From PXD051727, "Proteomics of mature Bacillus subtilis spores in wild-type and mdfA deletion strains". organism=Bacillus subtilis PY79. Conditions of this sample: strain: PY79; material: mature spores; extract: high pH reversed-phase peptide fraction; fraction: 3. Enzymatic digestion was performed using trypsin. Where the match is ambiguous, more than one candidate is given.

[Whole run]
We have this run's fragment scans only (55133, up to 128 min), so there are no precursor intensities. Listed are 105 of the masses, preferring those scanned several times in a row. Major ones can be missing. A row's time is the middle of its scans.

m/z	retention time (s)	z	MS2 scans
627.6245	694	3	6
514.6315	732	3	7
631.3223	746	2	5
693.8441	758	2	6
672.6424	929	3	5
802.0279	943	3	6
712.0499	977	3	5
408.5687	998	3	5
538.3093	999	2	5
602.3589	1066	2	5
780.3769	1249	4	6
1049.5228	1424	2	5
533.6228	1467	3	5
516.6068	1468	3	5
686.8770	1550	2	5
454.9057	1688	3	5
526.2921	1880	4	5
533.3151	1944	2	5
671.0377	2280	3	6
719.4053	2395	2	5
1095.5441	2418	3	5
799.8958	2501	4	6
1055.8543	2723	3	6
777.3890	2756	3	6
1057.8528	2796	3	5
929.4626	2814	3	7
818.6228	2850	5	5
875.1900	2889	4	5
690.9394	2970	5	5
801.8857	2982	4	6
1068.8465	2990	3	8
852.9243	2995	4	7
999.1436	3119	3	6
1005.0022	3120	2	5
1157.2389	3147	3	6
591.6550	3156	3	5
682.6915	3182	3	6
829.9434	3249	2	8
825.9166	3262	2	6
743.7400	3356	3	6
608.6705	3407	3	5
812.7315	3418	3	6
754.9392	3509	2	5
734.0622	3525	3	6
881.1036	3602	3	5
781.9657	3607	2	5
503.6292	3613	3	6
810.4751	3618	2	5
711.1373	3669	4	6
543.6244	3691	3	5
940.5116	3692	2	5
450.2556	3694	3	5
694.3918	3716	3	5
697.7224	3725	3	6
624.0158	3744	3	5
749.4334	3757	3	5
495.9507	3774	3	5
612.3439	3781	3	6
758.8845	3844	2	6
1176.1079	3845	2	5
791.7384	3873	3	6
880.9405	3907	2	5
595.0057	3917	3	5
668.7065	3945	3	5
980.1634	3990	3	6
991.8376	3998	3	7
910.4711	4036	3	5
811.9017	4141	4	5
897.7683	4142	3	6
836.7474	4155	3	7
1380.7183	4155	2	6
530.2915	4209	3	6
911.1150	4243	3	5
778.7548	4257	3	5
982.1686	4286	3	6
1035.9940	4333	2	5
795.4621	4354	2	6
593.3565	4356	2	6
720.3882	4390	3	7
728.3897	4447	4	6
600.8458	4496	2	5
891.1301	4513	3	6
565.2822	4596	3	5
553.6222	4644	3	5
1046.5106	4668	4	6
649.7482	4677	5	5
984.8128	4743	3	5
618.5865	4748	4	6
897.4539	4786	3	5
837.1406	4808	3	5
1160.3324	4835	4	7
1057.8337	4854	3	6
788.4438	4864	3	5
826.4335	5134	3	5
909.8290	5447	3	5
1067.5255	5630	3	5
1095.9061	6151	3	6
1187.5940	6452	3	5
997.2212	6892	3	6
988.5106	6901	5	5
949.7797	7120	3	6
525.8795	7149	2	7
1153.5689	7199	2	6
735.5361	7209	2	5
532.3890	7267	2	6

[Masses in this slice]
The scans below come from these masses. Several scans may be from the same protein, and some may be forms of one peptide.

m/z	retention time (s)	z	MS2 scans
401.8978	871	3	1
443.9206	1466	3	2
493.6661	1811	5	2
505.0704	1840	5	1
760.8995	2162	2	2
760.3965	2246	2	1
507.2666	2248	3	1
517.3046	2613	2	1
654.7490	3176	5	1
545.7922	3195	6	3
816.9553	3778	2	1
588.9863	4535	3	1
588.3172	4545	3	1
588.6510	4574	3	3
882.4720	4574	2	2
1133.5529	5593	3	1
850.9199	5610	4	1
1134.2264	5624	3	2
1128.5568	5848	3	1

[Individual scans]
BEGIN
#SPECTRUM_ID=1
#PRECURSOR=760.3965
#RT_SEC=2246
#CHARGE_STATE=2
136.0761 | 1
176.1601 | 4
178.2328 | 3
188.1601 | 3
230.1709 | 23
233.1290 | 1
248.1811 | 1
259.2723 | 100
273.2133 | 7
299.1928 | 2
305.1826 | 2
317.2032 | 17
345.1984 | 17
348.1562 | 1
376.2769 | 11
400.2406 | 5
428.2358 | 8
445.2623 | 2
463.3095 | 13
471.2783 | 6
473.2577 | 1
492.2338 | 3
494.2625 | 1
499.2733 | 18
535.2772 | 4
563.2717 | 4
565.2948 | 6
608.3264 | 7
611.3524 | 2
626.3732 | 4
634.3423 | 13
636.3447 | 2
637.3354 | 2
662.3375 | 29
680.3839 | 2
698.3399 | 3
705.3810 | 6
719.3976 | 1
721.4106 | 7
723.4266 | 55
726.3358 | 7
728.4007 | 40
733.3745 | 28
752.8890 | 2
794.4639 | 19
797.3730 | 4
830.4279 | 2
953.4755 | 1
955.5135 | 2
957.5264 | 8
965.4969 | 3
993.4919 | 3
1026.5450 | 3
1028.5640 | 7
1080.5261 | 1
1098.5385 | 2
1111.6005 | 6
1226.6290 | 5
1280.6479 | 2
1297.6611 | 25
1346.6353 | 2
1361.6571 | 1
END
What each peak is: y1 +K(+229.16) (376.2769), y2 +S (463.3095), y3 +Y (626.3732), y4 +P (723.4266), y5 +A (794.4639), y6 +Y (957.5264), y7 +A (1028.5640), b1 +(+229.16)-D (345.1984), b2 +M(+15.99) (492.2338), b3 +A (563.2717), b4 +Y (726.3358), b5 +A (797.3730), y8-64 (1111.6005), b2-64 (428.2358), b3-64 (499.2733), b4-64 (662.3375), b5-64 (733.3745), b6-64 (830.4279), b7-64 (993.4919), b8-64 (1080.5261), a1 (317.2032), a3 (535.2772), a4 (698.3399), precursor-64(2+) (728.4007), int(PYS) (348.1562), immonium Y (136.0761), whole tag (230.1709)
Plausible peptides:
* (+229.16)-DM(+15.99)AYAPYSK(+229.16) 0.99
Protein: Cytidine deaminase (cdd, P19079)

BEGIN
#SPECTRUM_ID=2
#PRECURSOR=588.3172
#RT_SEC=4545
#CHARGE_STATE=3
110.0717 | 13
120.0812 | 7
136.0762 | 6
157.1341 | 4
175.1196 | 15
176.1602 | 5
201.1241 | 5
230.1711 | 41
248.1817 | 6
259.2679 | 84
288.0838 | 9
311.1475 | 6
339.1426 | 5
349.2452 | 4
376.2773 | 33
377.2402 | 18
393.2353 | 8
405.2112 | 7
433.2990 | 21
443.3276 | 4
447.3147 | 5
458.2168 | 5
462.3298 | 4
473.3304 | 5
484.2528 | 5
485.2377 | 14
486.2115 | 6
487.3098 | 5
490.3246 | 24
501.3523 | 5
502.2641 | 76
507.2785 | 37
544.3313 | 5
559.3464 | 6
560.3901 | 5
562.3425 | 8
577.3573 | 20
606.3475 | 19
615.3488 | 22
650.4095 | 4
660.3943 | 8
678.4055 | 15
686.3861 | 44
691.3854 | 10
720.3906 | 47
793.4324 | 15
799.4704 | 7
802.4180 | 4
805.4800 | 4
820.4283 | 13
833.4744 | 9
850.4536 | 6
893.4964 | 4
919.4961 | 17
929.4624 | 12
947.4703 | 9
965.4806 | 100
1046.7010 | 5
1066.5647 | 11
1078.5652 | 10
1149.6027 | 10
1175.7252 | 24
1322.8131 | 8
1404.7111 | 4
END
What each peak is: y1 +R (175.1196), y3 +TE (405.2112), y4 +P (502.2641), y5 +I (615.3488), y6 +A (686.3861), y7 +I (799.4704), b1 +(+229.16)-F (377.2402), b2 +I (490.3246), b3 +S (577.3573), b4 +T (678.4055), y4-18 (484.2528), y4-17 (485.2377), b3-18 (559.3464), b4-18 (660.3943), b7-17 (947.4703), a1 (349.2452), a2 (462.3298), a4 (650.4095), immonium F (120.0812), whole tag (230.1711)
Plausible peptides:
* (+229.16)-FISTNGDIAIPTER 0.90
Protein: Acid sugar phosphatase (nucF, A0A0D1KQJ0)

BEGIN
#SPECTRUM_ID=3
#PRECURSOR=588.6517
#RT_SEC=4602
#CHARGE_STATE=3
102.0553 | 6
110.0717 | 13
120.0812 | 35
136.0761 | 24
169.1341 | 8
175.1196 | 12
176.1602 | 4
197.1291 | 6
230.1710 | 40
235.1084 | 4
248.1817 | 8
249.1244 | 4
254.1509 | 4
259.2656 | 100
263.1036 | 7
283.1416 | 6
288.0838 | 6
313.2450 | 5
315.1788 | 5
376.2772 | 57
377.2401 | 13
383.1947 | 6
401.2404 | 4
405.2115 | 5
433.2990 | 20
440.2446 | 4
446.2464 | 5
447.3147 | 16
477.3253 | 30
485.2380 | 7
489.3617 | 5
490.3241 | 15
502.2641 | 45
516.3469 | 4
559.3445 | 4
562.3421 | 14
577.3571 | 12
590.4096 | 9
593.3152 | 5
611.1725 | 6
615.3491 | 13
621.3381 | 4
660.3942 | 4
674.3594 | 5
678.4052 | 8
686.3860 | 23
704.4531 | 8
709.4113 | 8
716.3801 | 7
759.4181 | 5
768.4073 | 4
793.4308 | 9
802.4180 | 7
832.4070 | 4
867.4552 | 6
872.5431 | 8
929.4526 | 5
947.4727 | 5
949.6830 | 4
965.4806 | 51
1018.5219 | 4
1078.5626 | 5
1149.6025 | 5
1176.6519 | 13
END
Compared with scan 2, this peptide measures about 1.00 Da heavier. Recurring here: that scan's b2, b3, b4, y1, y3, y4, y5 and y6.
What each peak is: y1 +R (175.1196), y3 +TE (405.2115), y4 +P (502.2641), y5 +I (615.3491), y6 +A (686.3860), b1 +(+229.16)-F (377.2401), b2 +I (490.3241), b3 +S (577.3571), b4 +T (678.4052), b5 +N(+0.98) (793.4308), b7 +GD (965.4806), b8 +I (1078.5626), b9 +A (1149.6025), y4-17 (485.2380), b3-18 (559.3445), b4-18 (660.3942), b7-18 (947.4727), int(N(+0.98)GD) (288.0838), immonium E (102.0553), immonium F (120.0812), whole tag (230.1710)
Plausible peptides:
* (+229.16)-FISTN(+0.98)GDIAIPTER 0.98
Protein: Acid sugar phosphatase (nucF, A0A0D1KQJ0)

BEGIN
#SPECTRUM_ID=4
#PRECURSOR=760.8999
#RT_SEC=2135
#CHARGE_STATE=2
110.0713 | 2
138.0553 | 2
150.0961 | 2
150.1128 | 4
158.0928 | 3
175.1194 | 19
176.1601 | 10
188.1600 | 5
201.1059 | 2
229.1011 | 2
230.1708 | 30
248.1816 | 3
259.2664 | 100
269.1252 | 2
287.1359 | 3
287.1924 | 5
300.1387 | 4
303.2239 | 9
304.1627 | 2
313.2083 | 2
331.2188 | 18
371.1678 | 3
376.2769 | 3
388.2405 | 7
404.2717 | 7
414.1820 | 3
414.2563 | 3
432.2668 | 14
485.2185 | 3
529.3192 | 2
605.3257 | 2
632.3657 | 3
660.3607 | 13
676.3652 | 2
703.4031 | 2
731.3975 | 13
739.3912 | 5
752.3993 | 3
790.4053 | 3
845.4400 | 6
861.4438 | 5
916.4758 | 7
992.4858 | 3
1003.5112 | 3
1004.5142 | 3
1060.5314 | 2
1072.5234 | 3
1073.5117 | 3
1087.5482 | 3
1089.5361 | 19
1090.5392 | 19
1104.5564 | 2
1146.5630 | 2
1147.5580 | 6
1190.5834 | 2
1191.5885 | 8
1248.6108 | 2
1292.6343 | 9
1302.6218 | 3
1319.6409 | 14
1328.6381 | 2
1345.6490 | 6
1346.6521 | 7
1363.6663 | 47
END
What each peak is: y1 +R (175.1194), y2 +E (304.1627), y5 +STI (605.3257), y6 +A (676.3652), y7 +N (790.4053), y8 +A (861.4438), y9 +M (992.4858), y10 +P (1089.5361), y11 +T (1190.5834), b1 +(+229.16)-T (331.2188), b2 +T (432.2668), b3 +P (529.3192), b4 +M (660.3607), b5 +A (731.3975), b6 +N (845.4400), b7 +A (916.4758), b8 +S (1003.5112), b9 +T (1104.5564), y1-17 (158.0928), y2-17 (287.1359), b2-18 (414.2563), a1 (303.2239), a2 (404.2717), a4 (632.3657), a5 (703.4031), int(PMA) (300.1387), int(PMAN) (414.1820), int(PMANA) (485.2185), whole tag (230.1708), b8 13C (1004.5142), y10 13C (1090.5392)
Plausible peptides:
* (+229.16)-TTPMANASTIER 0.99
Protein: Large ribosomal subunit protein uL13 (rplM, P70974)

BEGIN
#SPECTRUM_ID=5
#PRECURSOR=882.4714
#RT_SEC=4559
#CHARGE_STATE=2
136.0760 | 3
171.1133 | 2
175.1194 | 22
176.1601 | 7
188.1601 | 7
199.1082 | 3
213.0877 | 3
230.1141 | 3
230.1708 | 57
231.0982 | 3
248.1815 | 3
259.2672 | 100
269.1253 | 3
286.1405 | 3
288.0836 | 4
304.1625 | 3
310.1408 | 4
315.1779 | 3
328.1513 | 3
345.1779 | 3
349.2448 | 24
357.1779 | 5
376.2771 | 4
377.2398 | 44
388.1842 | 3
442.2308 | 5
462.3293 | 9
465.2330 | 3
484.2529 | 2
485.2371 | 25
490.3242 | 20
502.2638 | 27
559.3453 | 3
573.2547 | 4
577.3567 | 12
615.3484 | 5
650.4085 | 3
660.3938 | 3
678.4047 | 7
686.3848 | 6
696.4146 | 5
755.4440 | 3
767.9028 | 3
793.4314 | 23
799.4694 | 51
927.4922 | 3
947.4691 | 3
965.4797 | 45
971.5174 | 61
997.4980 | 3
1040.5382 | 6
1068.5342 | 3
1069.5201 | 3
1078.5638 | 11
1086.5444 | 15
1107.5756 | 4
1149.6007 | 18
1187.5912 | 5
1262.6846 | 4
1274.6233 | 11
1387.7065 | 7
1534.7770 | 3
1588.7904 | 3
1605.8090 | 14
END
The same neutral mass as scan 3, in a different charge state. The peaks in common include that scan's b5, b7, b8, b9, y1, y4, y5 and y6.
What each peak is: y1 +R (175.1194), y2 +E (304.1625), y4 +PT (502.2638), y5 +I (615.3484), y6 +A (686.3848), y7 +I (799.4694), y9 +GD (971.5174), y10 +N(+0.98) (1086.5444), y11 +T (1187.5912), y12 +S (1274.6233), y13 +I (1387.7065), b1 +(+229.16)-F (377.2398), b2 +I (490.3242), b3 +S (577.3567), b4 +T (678.4047), b5 +N(+0.98) (793.4314), b7 +GD (965.4797), b8 +I (1078.5638), b9 +A (1149.6007), b10 +I (1262.6846), y3-17 (388.1842), y4-18 (484.2529), y4-17 (485.2371), y10-18 (1068.5342), y10-17 (1069.5201), b3-18 (559.3453), b4-18 (660.3938), b7-18 (947.4691), a1 (349.2448), a2 (462.3293), a4 (650.4085), int(PT-28) (171.1133), int(PT) (199.1082), int(TE-18) (213.0877), int(TE) (231.0982), int(GDI) (286.1405), int(N(+0.98)GD) (288.0836), int(PTE-18) (310.1408), int(PTE) (328.1513), int(GDIA) (357.1779), whole tag (230.1708)
Plausible peptides:
* (+229.16)-FISTN(+0.98)GDIAIPTER 0.99
Protein: Acid sugar phosphatase (nucF, A0A0D1KQJ0)

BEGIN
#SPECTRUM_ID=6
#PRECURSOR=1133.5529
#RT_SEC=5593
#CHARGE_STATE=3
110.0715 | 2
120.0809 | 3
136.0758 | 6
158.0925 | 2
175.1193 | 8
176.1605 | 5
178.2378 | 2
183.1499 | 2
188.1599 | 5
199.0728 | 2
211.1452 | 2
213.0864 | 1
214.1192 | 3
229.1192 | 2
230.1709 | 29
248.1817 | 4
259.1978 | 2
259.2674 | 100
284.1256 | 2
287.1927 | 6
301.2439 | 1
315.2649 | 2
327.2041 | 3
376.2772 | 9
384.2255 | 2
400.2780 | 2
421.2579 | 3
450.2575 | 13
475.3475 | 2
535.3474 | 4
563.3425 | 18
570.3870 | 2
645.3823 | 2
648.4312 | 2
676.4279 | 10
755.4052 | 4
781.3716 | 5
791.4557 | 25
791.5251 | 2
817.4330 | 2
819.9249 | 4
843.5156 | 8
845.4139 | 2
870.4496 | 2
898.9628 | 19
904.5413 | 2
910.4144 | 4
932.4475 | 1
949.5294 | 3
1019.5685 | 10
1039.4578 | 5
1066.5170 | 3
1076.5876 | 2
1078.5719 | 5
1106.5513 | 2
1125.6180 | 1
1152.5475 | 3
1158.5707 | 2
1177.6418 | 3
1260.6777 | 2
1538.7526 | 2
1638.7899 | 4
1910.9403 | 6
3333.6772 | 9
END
What each peak is: y1 +R (175.1193), y3 +FV (421.2579), y6 +AC(+57.02)E (781.3716), y7 +E (910.4144), y8 +E (1039.4578), y9 +I (1152.5475), y10(2+) +K(+229.16) (755.4052), y11(2+) +E (819.9249), y12(2+) +T (870.4496), y13(2+) +G (898.9628), b1 +(+229.16)-G (287.1927), b2 +Y (450.2575), b3 +L (563.3425), b4 +I (676.4279), b5 +D (791.4557), b6 +L (904.5413), b7 +D (1019.5685), b8 +G (1076.5876), b9 +T (1177.6418), y1-17 (158.0925), b10-64 (1260.6777), a1 (259.1978), a3 (535.3474), a4 (648.4312), int(ID) (229.1192), int(GTEK(+229.16)) (645.3823), immonium F (120.0809), immonium Y (136.0758), whole tag (230.1709)
Plausible peptides:
* (+229.16)-GYLIDLDGTM(+15.99)YN(+0.98)GTEK(+229.16)IEEAC(+57.02)EFVR 0.80
* (+229.16)-GYLIDLDGTM(+15.99)YNGTEK(+229.16)IEEAC(+57.02)EFVR as its M+1 isotope 0.05
Protein: Acid sugar phosphatase (nucF, A0A0D1KQJ0)

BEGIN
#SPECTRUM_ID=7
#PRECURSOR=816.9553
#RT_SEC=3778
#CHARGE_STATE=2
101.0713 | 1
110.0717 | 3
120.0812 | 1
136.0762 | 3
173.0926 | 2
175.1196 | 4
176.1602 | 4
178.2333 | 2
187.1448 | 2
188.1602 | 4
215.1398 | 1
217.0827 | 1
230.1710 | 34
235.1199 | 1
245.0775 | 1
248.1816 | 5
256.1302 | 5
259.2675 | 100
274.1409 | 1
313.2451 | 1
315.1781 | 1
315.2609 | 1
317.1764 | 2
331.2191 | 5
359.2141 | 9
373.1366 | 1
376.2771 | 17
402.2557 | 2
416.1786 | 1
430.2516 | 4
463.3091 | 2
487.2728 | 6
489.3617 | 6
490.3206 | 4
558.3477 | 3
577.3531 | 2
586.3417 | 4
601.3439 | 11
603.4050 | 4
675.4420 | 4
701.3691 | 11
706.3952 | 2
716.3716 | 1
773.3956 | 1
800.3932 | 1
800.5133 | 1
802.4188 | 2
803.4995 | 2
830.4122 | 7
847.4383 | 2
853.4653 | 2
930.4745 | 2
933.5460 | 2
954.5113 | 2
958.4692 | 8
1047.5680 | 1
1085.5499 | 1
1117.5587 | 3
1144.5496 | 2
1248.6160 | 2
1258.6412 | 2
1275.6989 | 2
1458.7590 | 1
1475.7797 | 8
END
What each peak is: y1 +K(+229.16) (376.2771), y2 +L (489.3617), y3 +W (675.4420), y4 +Q (803.4995), y6 +DE (1047.5680), b1 +(+229.16)-E (359.2141), b2 +A (430.2516), b3 +G (487.2728), b4 +V (586.3417), b5 +D (701.3691), b6 +E (830.4122), b7 +Q (958.4692), b8 +W (1144.5496), a1 (331.2191), a2 (402.2557), a4 (558.3477), a6 (802.4188), a7 (930.4745), int(DEQ) (373.1366), immonium Q (101.0713), whole tag (230.1710)
Plausible peptides:
* (+229.16)-EAGVDEQWLK(+229.16) 0.99
Protein: UPF0702 transmembrane protein YetF (yetF, O31533)

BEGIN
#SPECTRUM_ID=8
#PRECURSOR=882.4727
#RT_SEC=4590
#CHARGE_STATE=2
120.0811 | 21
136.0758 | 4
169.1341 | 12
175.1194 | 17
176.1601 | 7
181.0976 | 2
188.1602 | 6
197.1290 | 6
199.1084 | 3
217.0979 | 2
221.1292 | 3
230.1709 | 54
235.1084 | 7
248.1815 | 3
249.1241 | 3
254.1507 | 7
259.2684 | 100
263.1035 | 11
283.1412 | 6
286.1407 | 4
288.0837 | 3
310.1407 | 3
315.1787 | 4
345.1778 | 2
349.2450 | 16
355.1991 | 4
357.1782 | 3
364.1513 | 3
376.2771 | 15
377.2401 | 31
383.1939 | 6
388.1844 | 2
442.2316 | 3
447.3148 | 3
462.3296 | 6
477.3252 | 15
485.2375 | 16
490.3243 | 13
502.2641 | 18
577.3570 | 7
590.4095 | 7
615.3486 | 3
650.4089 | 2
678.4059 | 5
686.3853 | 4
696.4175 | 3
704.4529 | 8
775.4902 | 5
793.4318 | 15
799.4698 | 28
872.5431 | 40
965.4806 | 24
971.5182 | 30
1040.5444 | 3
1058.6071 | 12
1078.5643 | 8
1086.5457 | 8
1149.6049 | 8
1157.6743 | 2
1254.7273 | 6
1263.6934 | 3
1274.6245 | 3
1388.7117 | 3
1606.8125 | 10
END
Same neutral mass as scan 3, in a different charge state and at about the same time. Shared peaks include that scan's b5, b7, b8, b9, y1, y4, y5 and y6.
What each peak is: y1 +R (175.1194), y4 +PTE (502.2641), y5 +I (615.3486), y6 +A (686.3853), y7 +I (799.4698), y9 +GD (971.5182), y10 +N(+0.98) (1086.5457), y12 +ST (1274.6245), b1 +(+229.16)-F (377.2401), b2 +I (490.3243), b3 +S (577.3570), b4 +T (678.4059), b5 +N(+0.98) (793.4318), b7 +GD (965.4806), b8 +I (1078.5643), b9 +A (1149.6049), y3-17 (388.1844), y4-17 (485.2375), a1 (349.2450), a2 (462.3296), a4 (650.4089), int(PT-18) (181.0976), int(PT) (199.1084), int(GDI) (286.1407), int(N(+0.98)GD) (288.0837), int(GDIA) (357.1782), immonium F (120.0811), whole tag (230.1709)
Plausible peptides:
* (+229.16)-FISTN(+0.98)GDIAIPTER 0.99
Protein: Acid sugar phosphatase (nucF, A0A0D1KQJ0)

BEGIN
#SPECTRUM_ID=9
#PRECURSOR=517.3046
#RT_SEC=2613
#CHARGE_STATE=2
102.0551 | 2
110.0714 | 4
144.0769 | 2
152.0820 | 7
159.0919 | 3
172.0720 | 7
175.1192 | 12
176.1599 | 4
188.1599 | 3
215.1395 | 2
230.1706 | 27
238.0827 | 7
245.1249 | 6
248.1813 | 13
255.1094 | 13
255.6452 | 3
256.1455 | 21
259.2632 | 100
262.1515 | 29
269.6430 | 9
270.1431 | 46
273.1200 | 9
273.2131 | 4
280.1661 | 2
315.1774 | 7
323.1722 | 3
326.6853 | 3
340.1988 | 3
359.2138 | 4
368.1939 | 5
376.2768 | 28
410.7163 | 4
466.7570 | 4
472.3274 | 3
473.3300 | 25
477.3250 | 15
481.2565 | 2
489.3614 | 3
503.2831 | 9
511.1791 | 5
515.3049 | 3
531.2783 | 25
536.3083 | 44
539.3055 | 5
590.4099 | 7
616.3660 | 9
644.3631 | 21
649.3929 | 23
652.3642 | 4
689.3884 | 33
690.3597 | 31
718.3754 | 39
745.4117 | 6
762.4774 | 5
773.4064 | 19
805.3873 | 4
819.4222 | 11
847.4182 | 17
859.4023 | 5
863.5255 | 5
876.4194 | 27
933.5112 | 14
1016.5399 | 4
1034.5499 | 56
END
What each peak is: y1 +R (175.1192), y2 +S (262.1515), b1 +(+229.16)-E (359.2138), b2 +R (515.3049), y2-17 (245.1249), immonium E (102.0551), whole tag (230.1706)
Plausible peptides:
* (+229.16)-ERGTVSR 0.30
Protein: Subtilin biosynthesis protein SpaC (spaC, P33115), if the peptide is right

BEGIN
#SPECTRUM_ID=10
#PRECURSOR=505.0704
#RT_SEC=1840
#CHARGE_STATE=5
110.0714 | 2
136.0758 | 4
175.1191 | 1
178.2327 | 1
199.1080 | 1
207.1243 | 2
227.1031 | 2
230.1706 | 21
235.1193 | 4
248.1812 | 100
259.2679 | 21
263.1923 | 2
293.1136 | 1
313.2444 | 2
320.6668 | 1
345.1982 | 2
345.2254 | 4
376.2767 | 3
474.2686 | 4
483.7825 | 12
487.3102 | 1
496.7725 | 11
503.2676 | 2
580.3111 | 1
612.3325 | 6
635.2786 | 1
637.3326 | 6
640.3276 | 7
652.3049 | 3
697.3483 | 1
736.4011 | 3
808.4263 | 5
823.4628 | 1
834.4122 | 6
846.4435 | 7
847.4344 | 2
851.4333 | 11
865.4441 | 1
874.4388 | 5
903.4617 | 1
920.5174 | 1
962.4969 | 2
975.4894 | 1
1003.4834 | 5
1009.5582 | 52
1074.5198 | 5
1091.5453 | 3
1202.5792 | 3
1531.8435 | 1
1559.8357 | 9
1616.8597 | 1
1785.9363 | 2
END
What each peak is: y3 +LRG (345.2254), y4 +E (474.2686), y5 +Y (637.3326), y6 +V (736.4011), y7 +E (865.4441), y8 +P (962.4969), b3 +(+229.16)-GSE (503.2676), b4 +H (640.3276), b4(2+) (320.6668), b6 +PH (874.4388), b7 +E (1003.4834), b8 +A (1074.5198), b9 +Q (1202.5792), b10 +K(+229.16) (1559.8357), b12 +PE (1785.9363), y7-18 (847.4344), a4 (612.3325), a6 (846.4435), a7 (975.4894), a10 (1531.8435), immonium H (110.0714), immonium Y (136.0758), whole tag (230.1706)
Plausible peptides:
* (+229.16)-GSEHPHEAQK(+229.16)PEVYELRG 0.99
Protein: Large ribosomal subunit protein uL13 (rplM, P70974)

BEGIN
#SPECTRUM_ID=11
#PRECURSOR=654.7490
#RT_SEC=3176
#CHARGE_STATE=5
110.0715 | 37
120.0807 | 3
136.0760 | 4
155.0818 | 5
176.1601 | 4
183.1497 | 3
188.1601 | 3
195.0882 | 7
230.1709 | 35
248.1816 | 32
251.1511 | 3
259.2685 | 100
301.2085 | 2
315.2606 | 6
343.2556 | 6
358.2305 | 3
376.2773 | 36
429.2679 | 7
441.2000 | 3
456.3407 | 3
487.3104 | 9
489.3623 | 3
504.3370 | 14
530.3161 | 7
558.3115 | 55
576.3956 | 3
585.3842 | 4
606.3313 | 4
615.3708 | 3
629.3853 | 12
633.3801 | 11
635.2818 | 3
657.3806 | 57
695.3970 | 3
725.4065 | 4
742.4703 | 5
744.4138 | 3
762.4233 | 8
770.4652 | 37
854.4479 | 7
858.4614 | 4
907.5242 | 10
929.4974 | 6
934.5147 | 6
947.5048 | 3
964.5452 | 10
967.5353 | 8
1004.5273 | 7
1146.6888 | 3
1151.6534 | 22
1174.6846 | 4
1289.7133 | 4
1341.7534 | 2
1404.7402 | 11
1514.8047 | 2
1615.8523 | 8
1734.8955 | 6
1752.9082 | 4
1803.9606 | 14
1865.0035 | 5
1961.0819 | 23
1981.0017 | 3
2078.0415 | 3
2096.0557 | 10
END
What each peak is: no ion series assigned
Plausible peptides: none found

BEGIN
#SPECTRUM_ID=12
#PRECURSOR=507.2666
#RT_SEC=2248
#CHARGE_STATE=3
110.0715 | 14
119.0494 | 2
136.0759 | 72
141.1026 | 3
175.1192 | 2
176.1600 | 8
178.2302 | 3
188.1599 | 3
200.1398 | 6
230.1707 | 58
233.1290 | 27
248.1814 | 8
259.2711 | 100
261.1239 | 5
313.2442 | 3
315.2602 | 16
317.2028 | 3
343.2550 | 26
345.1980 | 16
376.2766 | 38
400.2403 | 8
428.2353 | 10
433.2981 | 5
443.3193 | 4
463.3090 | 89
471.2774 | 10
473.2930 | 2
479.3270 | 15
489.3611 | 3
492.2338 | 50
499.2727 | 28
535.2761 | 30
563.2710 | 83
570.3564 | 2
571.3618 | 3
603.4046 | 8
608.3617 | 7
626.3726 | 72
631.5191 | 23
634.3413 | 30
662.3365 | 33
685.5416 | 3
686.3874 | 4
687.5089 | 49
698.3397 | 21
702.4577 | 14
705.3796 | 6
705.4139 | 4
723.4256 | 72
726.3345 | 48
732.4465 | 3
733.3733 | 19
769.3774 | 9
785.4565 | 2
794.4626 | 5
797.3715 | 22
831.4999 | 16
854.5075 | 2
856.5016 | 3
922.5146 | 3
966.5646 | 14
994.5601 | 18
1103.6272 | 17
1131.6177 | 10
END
Same neutral mass as scan 1, at another charge and at about the same time. Recurring here: that scan's b3, b4, b5, y1, y2, y3, y4 and y5.
What each peak is: y1 +K(+229.16) (376.2766), y2 +S (463.3090), y3 +Y (626.3726), y4 +P (723.4256), y5 +A (794.4626), b1 +(+229.16)-D (345.1980), b2 +M(+15.99) (492.2338), b3 +A (563.2710), b4 +Y (726.3345), b5 +A (797.3715), y3-18 (608.3617), y4-18 (705.4139), b2-64 (428.2353), b3-64 (499.2727), b4-64 (662.3365), b5-64 (733.3733), a1 (317.2028), a3 (535.2761), a4 (698.3397), a5 (769.3774), int(PY-28) (233.1290), int(PY) (261.1239), immonium Y (136.0759), whole tag (230.1707)
Plausible peptides:
* (+229.16)-DM(+15.99)AYAPYSK(+229.16) 0.99
Protein: Cytidine deaminase (cdd, P19079)

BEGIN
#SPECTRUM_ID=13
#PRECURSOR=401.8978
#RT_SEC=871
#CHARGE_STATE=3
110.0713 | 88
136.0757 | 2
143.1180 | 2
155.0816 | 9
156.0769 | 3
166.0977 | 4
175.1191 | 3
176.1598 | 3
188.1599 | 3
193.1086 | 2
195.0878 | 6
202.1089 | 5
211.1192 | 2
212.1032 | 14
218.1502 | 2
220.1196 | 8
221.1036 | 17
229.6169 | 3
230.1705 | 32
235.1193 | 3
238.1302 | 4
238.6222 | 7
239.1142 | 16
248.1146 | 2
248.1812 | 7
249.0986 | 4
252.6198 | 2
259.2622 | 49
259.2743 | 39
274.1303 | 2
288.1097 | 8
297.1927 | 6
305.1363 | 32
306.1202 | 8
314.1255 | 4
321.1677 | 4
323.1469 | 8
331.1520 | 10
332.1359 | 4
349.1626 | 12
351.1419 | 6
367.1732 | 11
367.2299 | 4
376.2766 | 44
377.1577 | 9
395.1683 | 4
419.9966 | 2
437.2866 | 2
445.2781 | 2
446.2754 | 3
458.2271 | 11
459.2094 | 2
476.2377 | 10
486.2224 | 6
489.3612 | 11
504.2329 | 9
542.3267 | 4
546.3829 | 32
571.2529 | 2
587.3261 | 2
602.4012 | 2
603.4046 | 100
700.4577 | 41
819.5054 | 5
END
What each peak is: y1 +K(+229.16) (376.2766), y2 +L (489.3612), y3 +G (546.3829), y4 +G (603.4046), y5 +P (700.4577), b2 +HT (239.1142), b3 +Q (367.1732), b4 +H (504.2329), b4(2+) (252.6198), b2-18 (221.1036), b3-18 (349.1626), b4-18 (486.2224), a2 (211.1192), a4 (476.2377), int(PG) (155.0816), int(PGG) (212.1032), int(HP) (235.1193), immonium H (110.0713), whole tag (230.1705)
Plausible peptides:
* HTQHPGGLK(+229.16) 0.99
Protein: Large ribosomal subunit protein uL13 (rplM, P70974)

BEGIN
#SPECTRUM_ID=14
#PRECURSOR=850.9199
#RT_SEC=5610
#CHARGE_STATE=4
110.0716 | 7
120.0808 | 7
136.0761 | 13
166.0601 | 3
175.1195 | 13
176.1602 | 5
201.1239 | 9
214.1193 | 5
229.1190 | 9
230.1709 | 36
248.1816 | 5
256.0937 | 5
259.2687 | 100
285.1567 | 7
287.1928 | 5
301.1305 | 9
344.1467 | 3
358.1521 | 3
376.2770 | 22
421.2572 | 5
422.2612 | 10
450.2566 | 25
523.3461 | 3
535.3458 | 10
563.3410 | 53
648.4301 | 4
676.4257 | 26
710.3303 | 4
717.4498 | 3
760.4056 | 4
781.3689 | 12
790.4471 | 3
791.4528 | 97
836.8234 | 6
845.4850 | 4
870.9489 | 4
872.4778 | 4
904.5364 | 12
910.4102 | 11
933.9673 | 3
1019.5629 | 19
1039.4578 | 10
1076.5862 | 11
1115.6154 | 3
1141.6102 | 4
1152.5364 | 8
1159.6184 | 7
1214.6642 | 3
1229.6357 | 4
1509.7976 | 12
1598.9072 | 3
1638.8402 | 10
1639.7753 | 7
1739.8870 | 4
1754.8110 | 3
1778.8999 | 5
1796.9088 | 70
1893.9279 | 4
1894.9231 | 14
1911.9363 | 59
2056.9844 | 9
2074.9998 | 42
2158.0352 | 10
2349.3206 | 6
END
What each peak is: y1 +R (175.1195), y3 +FV (421.2572), y5 +C(+57.02)E (710.3303), y6 +A (781.3689), y7 +E (910.4102), y8 +E (1039.4578), y9 +I (1152.5364), y10 +K(+229.16) (1509.7976), y11 +E (1638.8402), y12 +T (1739.8870), y13 +G (1796.9088), y14 +N(+0.98) (1911.9363), y15 +Y (2074.9998), b1 +(+229.16)-G (287.1928), b2 +Y (450.2566), b3 +L (563.3410), b4 +I (676.4257), b5 +D (791.4528), b6 +L (904.5364), b7 +D (1019.5629), b8 +G (1076.5862), y13-18 (1778.8999), y14-18 (1893.9279), y14-17 (1894.9231), y15-18 (2056.9844), y16-64 (2158.0352), b9-18 (1159.6184), a2 (422.2612), a3 (535.3458), a4 (648.4301), int(ID-28) (201.1239), int(ID) (229.1190), int(DLD) (344.1467), immonium F (120.0808), immonium Y (136.0761), whole tag (230.1709)
Plausible peptides:
* (+229.16)-GYLIDLDGTM(+15.99)YN(+0.98)GTEK(+229.16)IEEAC(+57.02)EFVR as its M+2 isotope 0.90
Protein: Acid sugar phosphatase (nucF, A0A0D1KQJ0)

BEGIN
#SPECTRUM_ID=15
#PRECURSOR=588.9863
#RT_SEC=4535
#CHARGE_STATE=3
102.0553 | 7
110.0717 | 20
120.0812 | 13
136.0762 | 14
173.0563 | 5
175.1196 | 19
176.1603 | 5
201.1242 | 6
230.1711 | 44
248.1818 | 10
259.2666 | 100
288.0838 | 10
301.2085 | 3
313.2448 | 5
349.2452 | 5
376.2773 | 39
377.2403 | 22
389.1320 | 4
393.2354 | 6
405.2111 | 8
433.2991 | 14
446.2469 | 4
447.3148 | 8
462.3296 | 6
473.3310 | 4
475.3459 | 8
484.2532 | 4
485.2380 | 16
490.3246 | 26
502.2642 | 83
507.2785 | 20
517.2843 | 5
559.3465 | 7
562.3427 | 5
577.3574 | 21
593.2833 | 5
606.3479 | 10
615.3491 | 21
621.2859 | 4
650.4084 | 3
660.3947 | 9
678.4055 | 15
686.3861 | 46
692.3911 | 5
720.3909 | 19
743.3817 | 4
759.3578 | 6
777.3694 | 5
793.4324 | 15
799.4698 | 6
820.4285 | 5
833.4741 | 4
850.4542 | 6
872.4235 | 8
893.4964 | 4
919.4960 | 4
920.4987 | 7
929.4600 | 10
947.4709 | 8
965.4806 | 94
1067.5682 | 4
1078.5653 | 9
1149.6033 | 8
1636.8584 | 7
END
What each peak is: y1 +R (175.1196), y3 +TE (405.2111), y4 +P (502.2642), y5 +I (615.3491), y6 +A (686.3861), y7 +I (799.4698), b1 +(+229.16)-F (377.2403), b2 +I (490.3246), b3 +S (577.3574), b4 +T (678.4055), b5 +N(+0.98) (793.4324), b6 +G (850.4542), b7 +D (965.4806), b8 +I (1078.5653), b9 +A (1149.6033), y4-18 (484.2532), y4-17 (485.2380), b3-18 (559.3465), b4-18 (660.3947), b7-18 (947.4709), a1 (349.2452), a2 (462.3296), a4 (650.4084), int(N(+0.98)G) (173.0563), int(IS) (201.1242), int(N(+0.98)GD) (288.0838), int(TN(+0.98)GD) (389.1320), immonium E (102.0553), immonium F (120.0812), whole tag (230.1711)
Plausible peptides:
* (+229.16)-FISTN(+0.98)GDIAIPTER as its M+1 isotope 0.90
Protein: Acid sugar phosphatase (nucF, A0A0D1KQJ0)

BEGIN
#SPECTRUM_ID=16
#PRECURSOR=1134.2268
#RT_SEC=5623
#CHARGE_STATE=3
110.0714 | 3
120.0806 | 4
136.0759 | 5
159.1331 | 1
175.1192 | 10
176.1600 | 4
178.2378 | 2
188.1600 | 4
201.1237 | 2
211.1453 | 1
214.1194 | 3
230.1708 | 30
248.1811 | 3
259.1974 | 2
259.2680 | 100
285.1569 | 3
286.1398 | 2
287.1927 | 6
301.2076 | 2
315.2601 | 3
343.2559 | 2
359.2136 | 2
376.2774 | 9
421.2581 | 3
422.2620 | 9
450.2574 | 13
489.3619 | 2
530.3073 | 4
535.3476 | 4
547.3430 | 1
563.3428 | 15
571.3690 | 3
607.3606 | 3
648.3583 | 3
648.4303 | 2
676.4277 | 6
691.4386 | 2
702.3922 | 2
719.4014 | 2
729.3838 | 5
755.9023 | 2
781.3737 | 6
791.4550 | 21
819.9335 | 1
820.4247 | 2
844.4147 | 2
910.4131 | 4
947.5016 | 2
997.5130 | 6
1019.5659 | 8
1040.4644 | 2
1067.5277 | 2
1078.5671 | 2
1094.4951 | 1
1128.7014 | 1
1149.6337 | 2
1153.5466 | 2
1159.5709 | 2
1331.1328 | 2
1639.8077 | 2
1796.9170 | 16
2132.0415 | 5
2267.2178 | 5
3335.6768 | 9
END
What each peak is: y1 +R (175.1192), y3 +FV (421.2581), y6 +AC(+57.02)E (781.3737), y7 +E (910.4131), y11(2+) (819.9335), y13 +GT (1796.9170), b1 +(+229.16)-G (287.1927), b2 +Y (450.2574), b3 +L (563.3428), b4 +I (676.4277), b5 +D (791.4550), b7 +LD (1019.5659), y17-17(2+) (1153.5466), a1 (259.1974), a2 (422.2620), a3 (535.3476), a4 (648.4303), int(LDG) (286.1398), immonium F (120.0806), immonium Y (136.0759), whole tag (230.1708)
Plausible peptides:
* (+229.16)-GYLIDLDGTM(+15.99)YN(+0.98)GTEK(+229.16)IEEAC(+57.02)EFVR as its M+2 isotope 0.85
* (+229.16)-GYLIDLDGTM(+15.99)YNGTEK(+229.16)IEEAC(+57.02)EFVR as its M+3 isotope 0.05
Protein: Acid sugar phosphatase (nucF, A0A0D1KQJ0)

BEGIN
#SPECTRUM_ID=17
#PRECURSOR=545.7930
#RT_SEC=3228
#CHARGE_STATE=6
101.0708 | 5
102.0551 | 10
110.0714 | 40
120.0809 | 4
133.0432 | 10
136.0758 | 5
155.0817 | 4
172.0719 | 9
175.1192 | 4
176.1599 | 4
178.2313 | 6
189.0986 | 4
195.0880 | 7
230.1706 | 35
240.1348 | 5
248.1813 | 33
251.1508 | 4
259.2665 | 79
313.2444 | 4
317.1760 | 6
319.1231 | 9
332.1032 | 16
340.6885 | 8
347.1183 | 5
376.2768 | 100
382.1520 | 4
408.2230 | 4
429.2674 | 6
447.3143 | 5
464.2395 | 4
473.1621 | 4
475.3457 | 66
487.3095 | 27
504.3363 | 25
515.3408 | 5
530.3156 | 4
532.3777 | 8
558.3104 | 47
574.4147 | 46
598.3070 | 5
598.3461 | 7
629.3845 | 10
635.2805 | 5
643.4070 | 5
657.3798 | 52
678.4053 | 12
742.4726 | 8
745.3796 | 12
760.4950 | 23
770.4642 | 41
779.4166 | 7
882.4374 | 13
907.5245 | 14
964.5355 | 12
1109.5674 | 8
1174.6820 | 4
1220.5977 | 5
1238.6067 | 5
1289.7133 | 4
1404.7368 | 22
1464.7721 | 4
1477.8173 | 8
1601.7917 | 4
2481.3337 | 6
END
What each peak is: no ion series assigned
Plausible peptides: no reliable match

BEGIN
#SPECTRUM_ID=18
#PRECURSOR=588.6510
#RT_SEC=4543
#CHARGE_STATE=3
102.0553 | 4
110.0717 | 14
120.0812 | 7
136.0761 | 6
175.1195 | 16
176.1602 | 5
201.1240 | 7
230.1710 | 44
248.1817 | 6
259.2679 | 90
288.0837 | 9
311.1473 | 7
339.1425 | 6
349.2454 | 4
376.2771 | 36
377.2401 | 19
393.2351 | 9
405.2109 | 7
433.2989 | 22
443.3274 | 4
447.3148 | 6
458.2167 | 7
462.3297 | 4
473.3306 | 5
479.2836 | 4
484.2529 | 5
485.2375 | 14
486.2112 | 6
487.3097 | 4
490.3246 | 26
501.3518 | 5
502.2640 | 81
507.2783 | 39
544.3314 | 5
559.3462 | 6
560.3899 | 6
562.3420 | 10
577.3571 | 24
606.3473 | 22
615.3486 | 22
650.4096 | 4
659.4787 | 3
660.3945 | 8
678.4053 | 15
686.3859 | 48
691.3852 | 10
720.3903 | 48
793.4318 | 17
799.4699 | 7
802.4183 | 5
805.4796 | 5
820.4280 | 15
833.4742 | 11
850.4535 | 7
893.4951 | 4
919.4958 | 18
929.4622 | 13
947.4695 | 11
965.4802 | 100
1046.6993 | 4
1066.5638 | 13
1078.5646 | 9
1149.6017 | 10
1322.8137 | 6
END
Same neutral mass as scan 8, at another charge. Recurring here: scan 8's b7, b8, b9, y1, y4, y5, y6 and y7.
What each peak is: y1 +R (175.1195), y3 +TE (405.2109), y4 +P (502.2640), y5 +I (615.3486), y6 +A (686.3859), y7 +I (799.4699), b1 +(+229.16)-F (377.2401), b2 +I (490.3246), b3 +S (577.3571), b4 +T (678.4053), b5 +N(+0.98) (793.4318), b6 +G (850.4535), b7 +D (965.4802), b8 +I (1078.5646), b9 +A (1149.6017), y4-18 (484.2529), y4-17 (485.2375), b3-18 (559.3462), b4-18 (660.3945), b7-18 (947.4695), a1 (349.2454), a2 (462.3297), a4 (650.4096), int(IS) (201.1240), int(N(+0.98)GD) (288.0837), immonium E (102.0553), immonium F (120.0812), whole tag (230.1710)
Plausible peptides:
* (+229.16)-FISTN(+0.98)GDIAIPTER 0.99
Protein: Acid sugar phosphatase (nucF, A0A0D1KQJ0)

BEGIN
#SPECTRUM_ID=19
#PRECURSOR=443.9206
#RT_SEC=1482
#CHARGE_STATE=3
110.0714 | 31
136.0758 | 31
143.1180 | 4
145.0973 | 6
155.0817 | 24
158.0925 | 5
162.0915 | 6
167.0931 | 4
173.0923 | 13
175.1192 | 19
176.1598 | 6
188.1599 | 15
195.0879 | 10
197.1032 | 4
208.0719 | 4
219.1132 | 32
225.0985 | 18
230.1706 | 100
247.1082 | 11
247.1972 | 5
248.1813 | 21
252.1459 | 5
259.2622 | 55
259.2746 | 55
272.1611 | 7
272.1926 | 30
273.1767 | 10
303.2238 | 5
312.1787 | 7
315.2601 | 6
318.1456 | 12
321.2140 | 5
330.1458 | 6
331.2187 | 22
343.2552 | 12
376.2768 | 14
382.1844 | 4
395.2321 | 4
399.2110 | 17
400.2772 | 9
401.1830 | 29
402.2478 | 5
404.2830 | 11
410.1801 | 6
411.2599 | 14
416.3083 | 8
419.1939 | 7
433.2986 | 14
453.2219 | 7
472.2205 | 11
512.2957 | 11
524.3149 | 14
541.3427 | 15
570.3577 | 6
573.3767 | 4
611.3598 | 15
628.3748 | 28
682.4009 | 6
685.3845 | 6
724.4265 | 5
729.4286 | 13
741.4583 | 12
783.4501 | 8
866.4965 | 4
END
What each peak is: no ion series assigned
Plausible peptides: unidentified

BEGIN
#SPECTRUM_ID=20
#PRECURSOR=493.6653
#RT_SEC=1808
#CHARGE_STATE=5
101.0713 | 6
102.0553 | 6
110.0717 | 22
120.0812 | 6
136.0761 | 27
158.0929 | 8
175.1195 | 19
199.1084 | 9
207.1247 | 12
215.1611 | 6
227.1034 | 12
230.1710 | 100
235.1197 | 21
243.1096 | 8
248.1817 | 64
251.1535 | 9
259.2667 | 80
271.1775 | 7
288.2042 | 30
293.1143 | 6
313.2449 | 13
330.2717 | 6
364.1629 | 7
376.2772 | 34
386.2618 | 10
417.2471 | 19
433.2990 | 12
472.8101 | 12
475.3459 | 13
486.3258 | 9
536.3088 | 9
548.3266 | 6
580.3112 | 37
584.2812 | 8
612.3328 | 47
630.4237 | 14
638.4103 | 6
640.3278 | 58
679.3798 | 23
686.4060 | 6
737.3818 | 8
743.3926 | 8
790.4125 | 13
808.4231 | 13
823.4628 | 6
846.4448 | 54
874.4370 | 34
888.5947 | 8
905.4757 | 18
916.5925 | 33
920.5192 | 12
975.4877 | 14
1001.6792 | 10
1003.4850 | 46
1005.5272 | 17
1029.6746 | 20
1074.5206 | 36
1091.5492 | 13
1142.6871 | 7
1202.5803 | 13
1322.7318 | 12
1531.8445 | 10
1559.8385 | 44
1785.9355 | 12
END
Compared with scan 10, this peptide measures about 57.03 Da lighter. Shared peaks include scan 10's b4, b6, b7, b8, b9, b10 and b12. Moved by the same mass: scan 10's y3 to 288.2042 (y2 here), y4 to 417.2471 (y3 here), y5 to 580.3112 (y4 here), y6 to 679.3798 (y5 here), y7 to 808.4231 (y6 here).
What each peak is: y1 +R (175.1195), y2 +L (288.2042), y3 +E (417.2471), y4 +Y (580.3112), y5 +V (679.3798), y6 +E (808.4231), y7 +P (905.4757), b4 (640.3278), b5 +P (737.3818), b6 +H (874.4370), b7 +E (1003.4850), b8 +A (1074.5206), b9 +Q (1202.5803), b10 +K(+229.16) (1559.8385), b12 +PE (1785.9355), y1-17 (158.0929), y2-17 (271.1775), y6-18 (790.4125), a4 (612.3328), a6 (846.4448), a7 (975.4877), a10 (1531.8445), int(EHP) (364.1629), int(EAQK(+229.16)) (686.4060), int(PHEAQK(+229.16)) (920.5192), immonium Q (101.0713), immonium E (102.0553), immonium H (110.0717), immonium Y (136.0761), whole tag (230.1710)
Plausible peptides:
* (+229.16)-GSEHPHEAQK(+229.16)PEVYELR 0.99
Protein: Large ribosomal subunit protein uL13 (rplM, P70974)

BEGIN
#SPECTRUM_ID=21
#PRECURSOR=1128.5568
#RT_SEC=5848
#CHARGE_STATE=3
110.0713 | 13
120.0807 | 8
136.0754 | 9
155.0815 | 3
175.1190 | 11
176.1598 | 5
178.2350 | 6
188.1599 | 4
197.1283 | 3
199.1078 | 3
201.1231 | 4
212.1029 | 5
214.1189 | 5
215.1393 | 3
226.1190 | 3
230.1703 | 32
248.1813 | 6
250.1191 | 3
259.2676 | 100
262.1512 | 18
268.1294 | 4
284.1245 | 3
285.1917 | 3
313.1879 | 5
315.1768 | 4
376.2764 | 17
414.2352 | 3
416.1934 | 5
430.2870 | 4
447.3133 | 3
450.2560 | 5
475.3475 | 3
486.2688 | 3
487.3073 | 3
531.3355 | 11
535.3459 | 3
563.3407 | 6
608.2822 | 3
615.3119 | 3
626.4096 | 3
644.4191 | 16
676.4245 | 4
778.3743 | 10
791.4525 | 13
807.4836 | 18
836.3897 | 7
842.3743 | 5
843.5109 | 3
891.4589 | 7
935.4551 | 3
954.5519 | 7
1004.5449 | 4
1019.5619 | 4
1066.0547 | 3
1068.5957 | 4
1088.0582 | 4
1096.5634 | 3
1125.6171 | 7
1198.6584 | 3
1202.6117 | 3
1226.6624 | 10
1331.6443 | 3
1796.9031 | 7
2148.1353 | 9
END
What each peak is: y1 +R (175.1190), y13 (1796.9031), b2 +(+229.16)-GY (450.2560), b3 +L (563.3407), b4 +I (676.4245), b5 +D (791.4525), b7 +LD (1019.5619), a3 (535.3459), immonium F (120.0807), immonium Y (136.0754), whole tag (230.1703)
Plausible peptides:
* (+229.16)-GYLIDLDGTMYN(+0.98)GTEK(+229.16)IEEAC(+57.02)EFVR as its M+1 isotope 0.85
Protein: Acid sugar phosphatase (nucF, A0A0D1KQJ0)

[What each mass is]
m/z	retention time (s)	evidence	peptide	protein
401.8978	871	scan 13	HTQHPGGLK(+229.16)	rplM
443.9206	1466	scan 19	unknown	-
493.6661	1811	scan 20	(+229.16)-GSEHPHEAQK(+229.16)PEVYELR	rplM
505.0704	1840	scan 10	(+229.16)-GSEHPHEAQK(+229.16)PEVYELRG	rplM
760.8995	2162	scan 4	(+229.16)-TTPMANASTIER	rplM
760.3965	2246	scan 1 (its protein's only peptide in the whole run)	(+229.16)-DM(+15.99)AYAPYSK(+229.16)	cdd (rests on one peptide)
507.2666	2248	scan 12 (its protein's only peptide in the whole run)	(+229.16)-DM(+15.99)AYAPYSK(+229.16)	cdd (rests on one peptide)
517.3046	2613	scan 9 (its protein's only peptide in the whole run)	(+229.16)-ERGTVSR (only a guess)	spaC, if the peptide is right (rests on one peptide)
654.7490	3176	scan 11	unknown	-
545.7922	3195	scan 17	unknown	-
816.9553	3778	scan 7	(+229.16)-EAGVDEQWLK(+229.16)	yetF
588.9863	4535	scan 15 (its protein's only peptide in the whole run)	(+229.16)-FISTN(+0.98)GDIAIPTER as its M+1 isotope	nucF (rests on one peptide)
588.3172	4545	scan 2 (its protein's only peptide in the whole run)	(+229.16)-FISTNGDIAIPTER	nucF (rests on one peptide)
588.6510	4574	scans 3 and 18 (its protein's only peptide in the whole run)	(+229.16)-FISTN(+0.98)GDIAIPTER	nucF (rests on one peptide)
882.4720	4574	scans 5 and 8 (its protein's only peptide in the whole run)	(+229.16)-FISTN(+0.98)GDIAIPTER	nucF (rests on one peptide)
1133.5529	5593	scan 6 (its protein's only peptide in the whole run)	(+229.16)-GYLIDLDGTM(+15.99)YN(+0.98)GTEK(+229.16)IEEAC(+57.02)EFVR (uncertain)	nucF (rests on one peptide)
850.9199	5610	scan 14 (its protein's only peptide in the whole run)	(+229.16)-GYLIDLDGTM(+15.99)YN(+0.98)GTEK(+229.16)IEEAC(+57.02)EFVR as its M+2 isotope	nucF (rests on one peptide)
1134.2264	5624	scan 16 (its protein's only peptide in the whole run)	(+229.16)-GYLIDLDGTM(+15.99)YN(+0.98)GTEK(+229.16)IEEAC(+57.02)EFVR as its M+2 isotope	nucF (rests on one peptide)
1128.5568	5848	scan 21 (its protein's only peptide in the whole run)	(+229.16)-GYLIDLDGTMYN(+0.98)GTEK(+229.16)IEEAC(+57.02)EFVR as its M+1 isotope	nucF (rests on one peptide)

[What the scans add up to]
- Scans 2, 3, 5, 6, 8, 14, 15, 16, 18 and 21: 2 peptides of Acid sugar phosphatase (nucF, A0A0D1KQJ0). These scans cover residues 6-30 and 142-155 of its 256 residues.
- Scans 4, 10, 13 and 20: 4 peptides of Large ribosomal subunit protein uL13 (rplM, P70974). These scans cover residues 3-14, 78-86 and 128-145 of its 145 residues.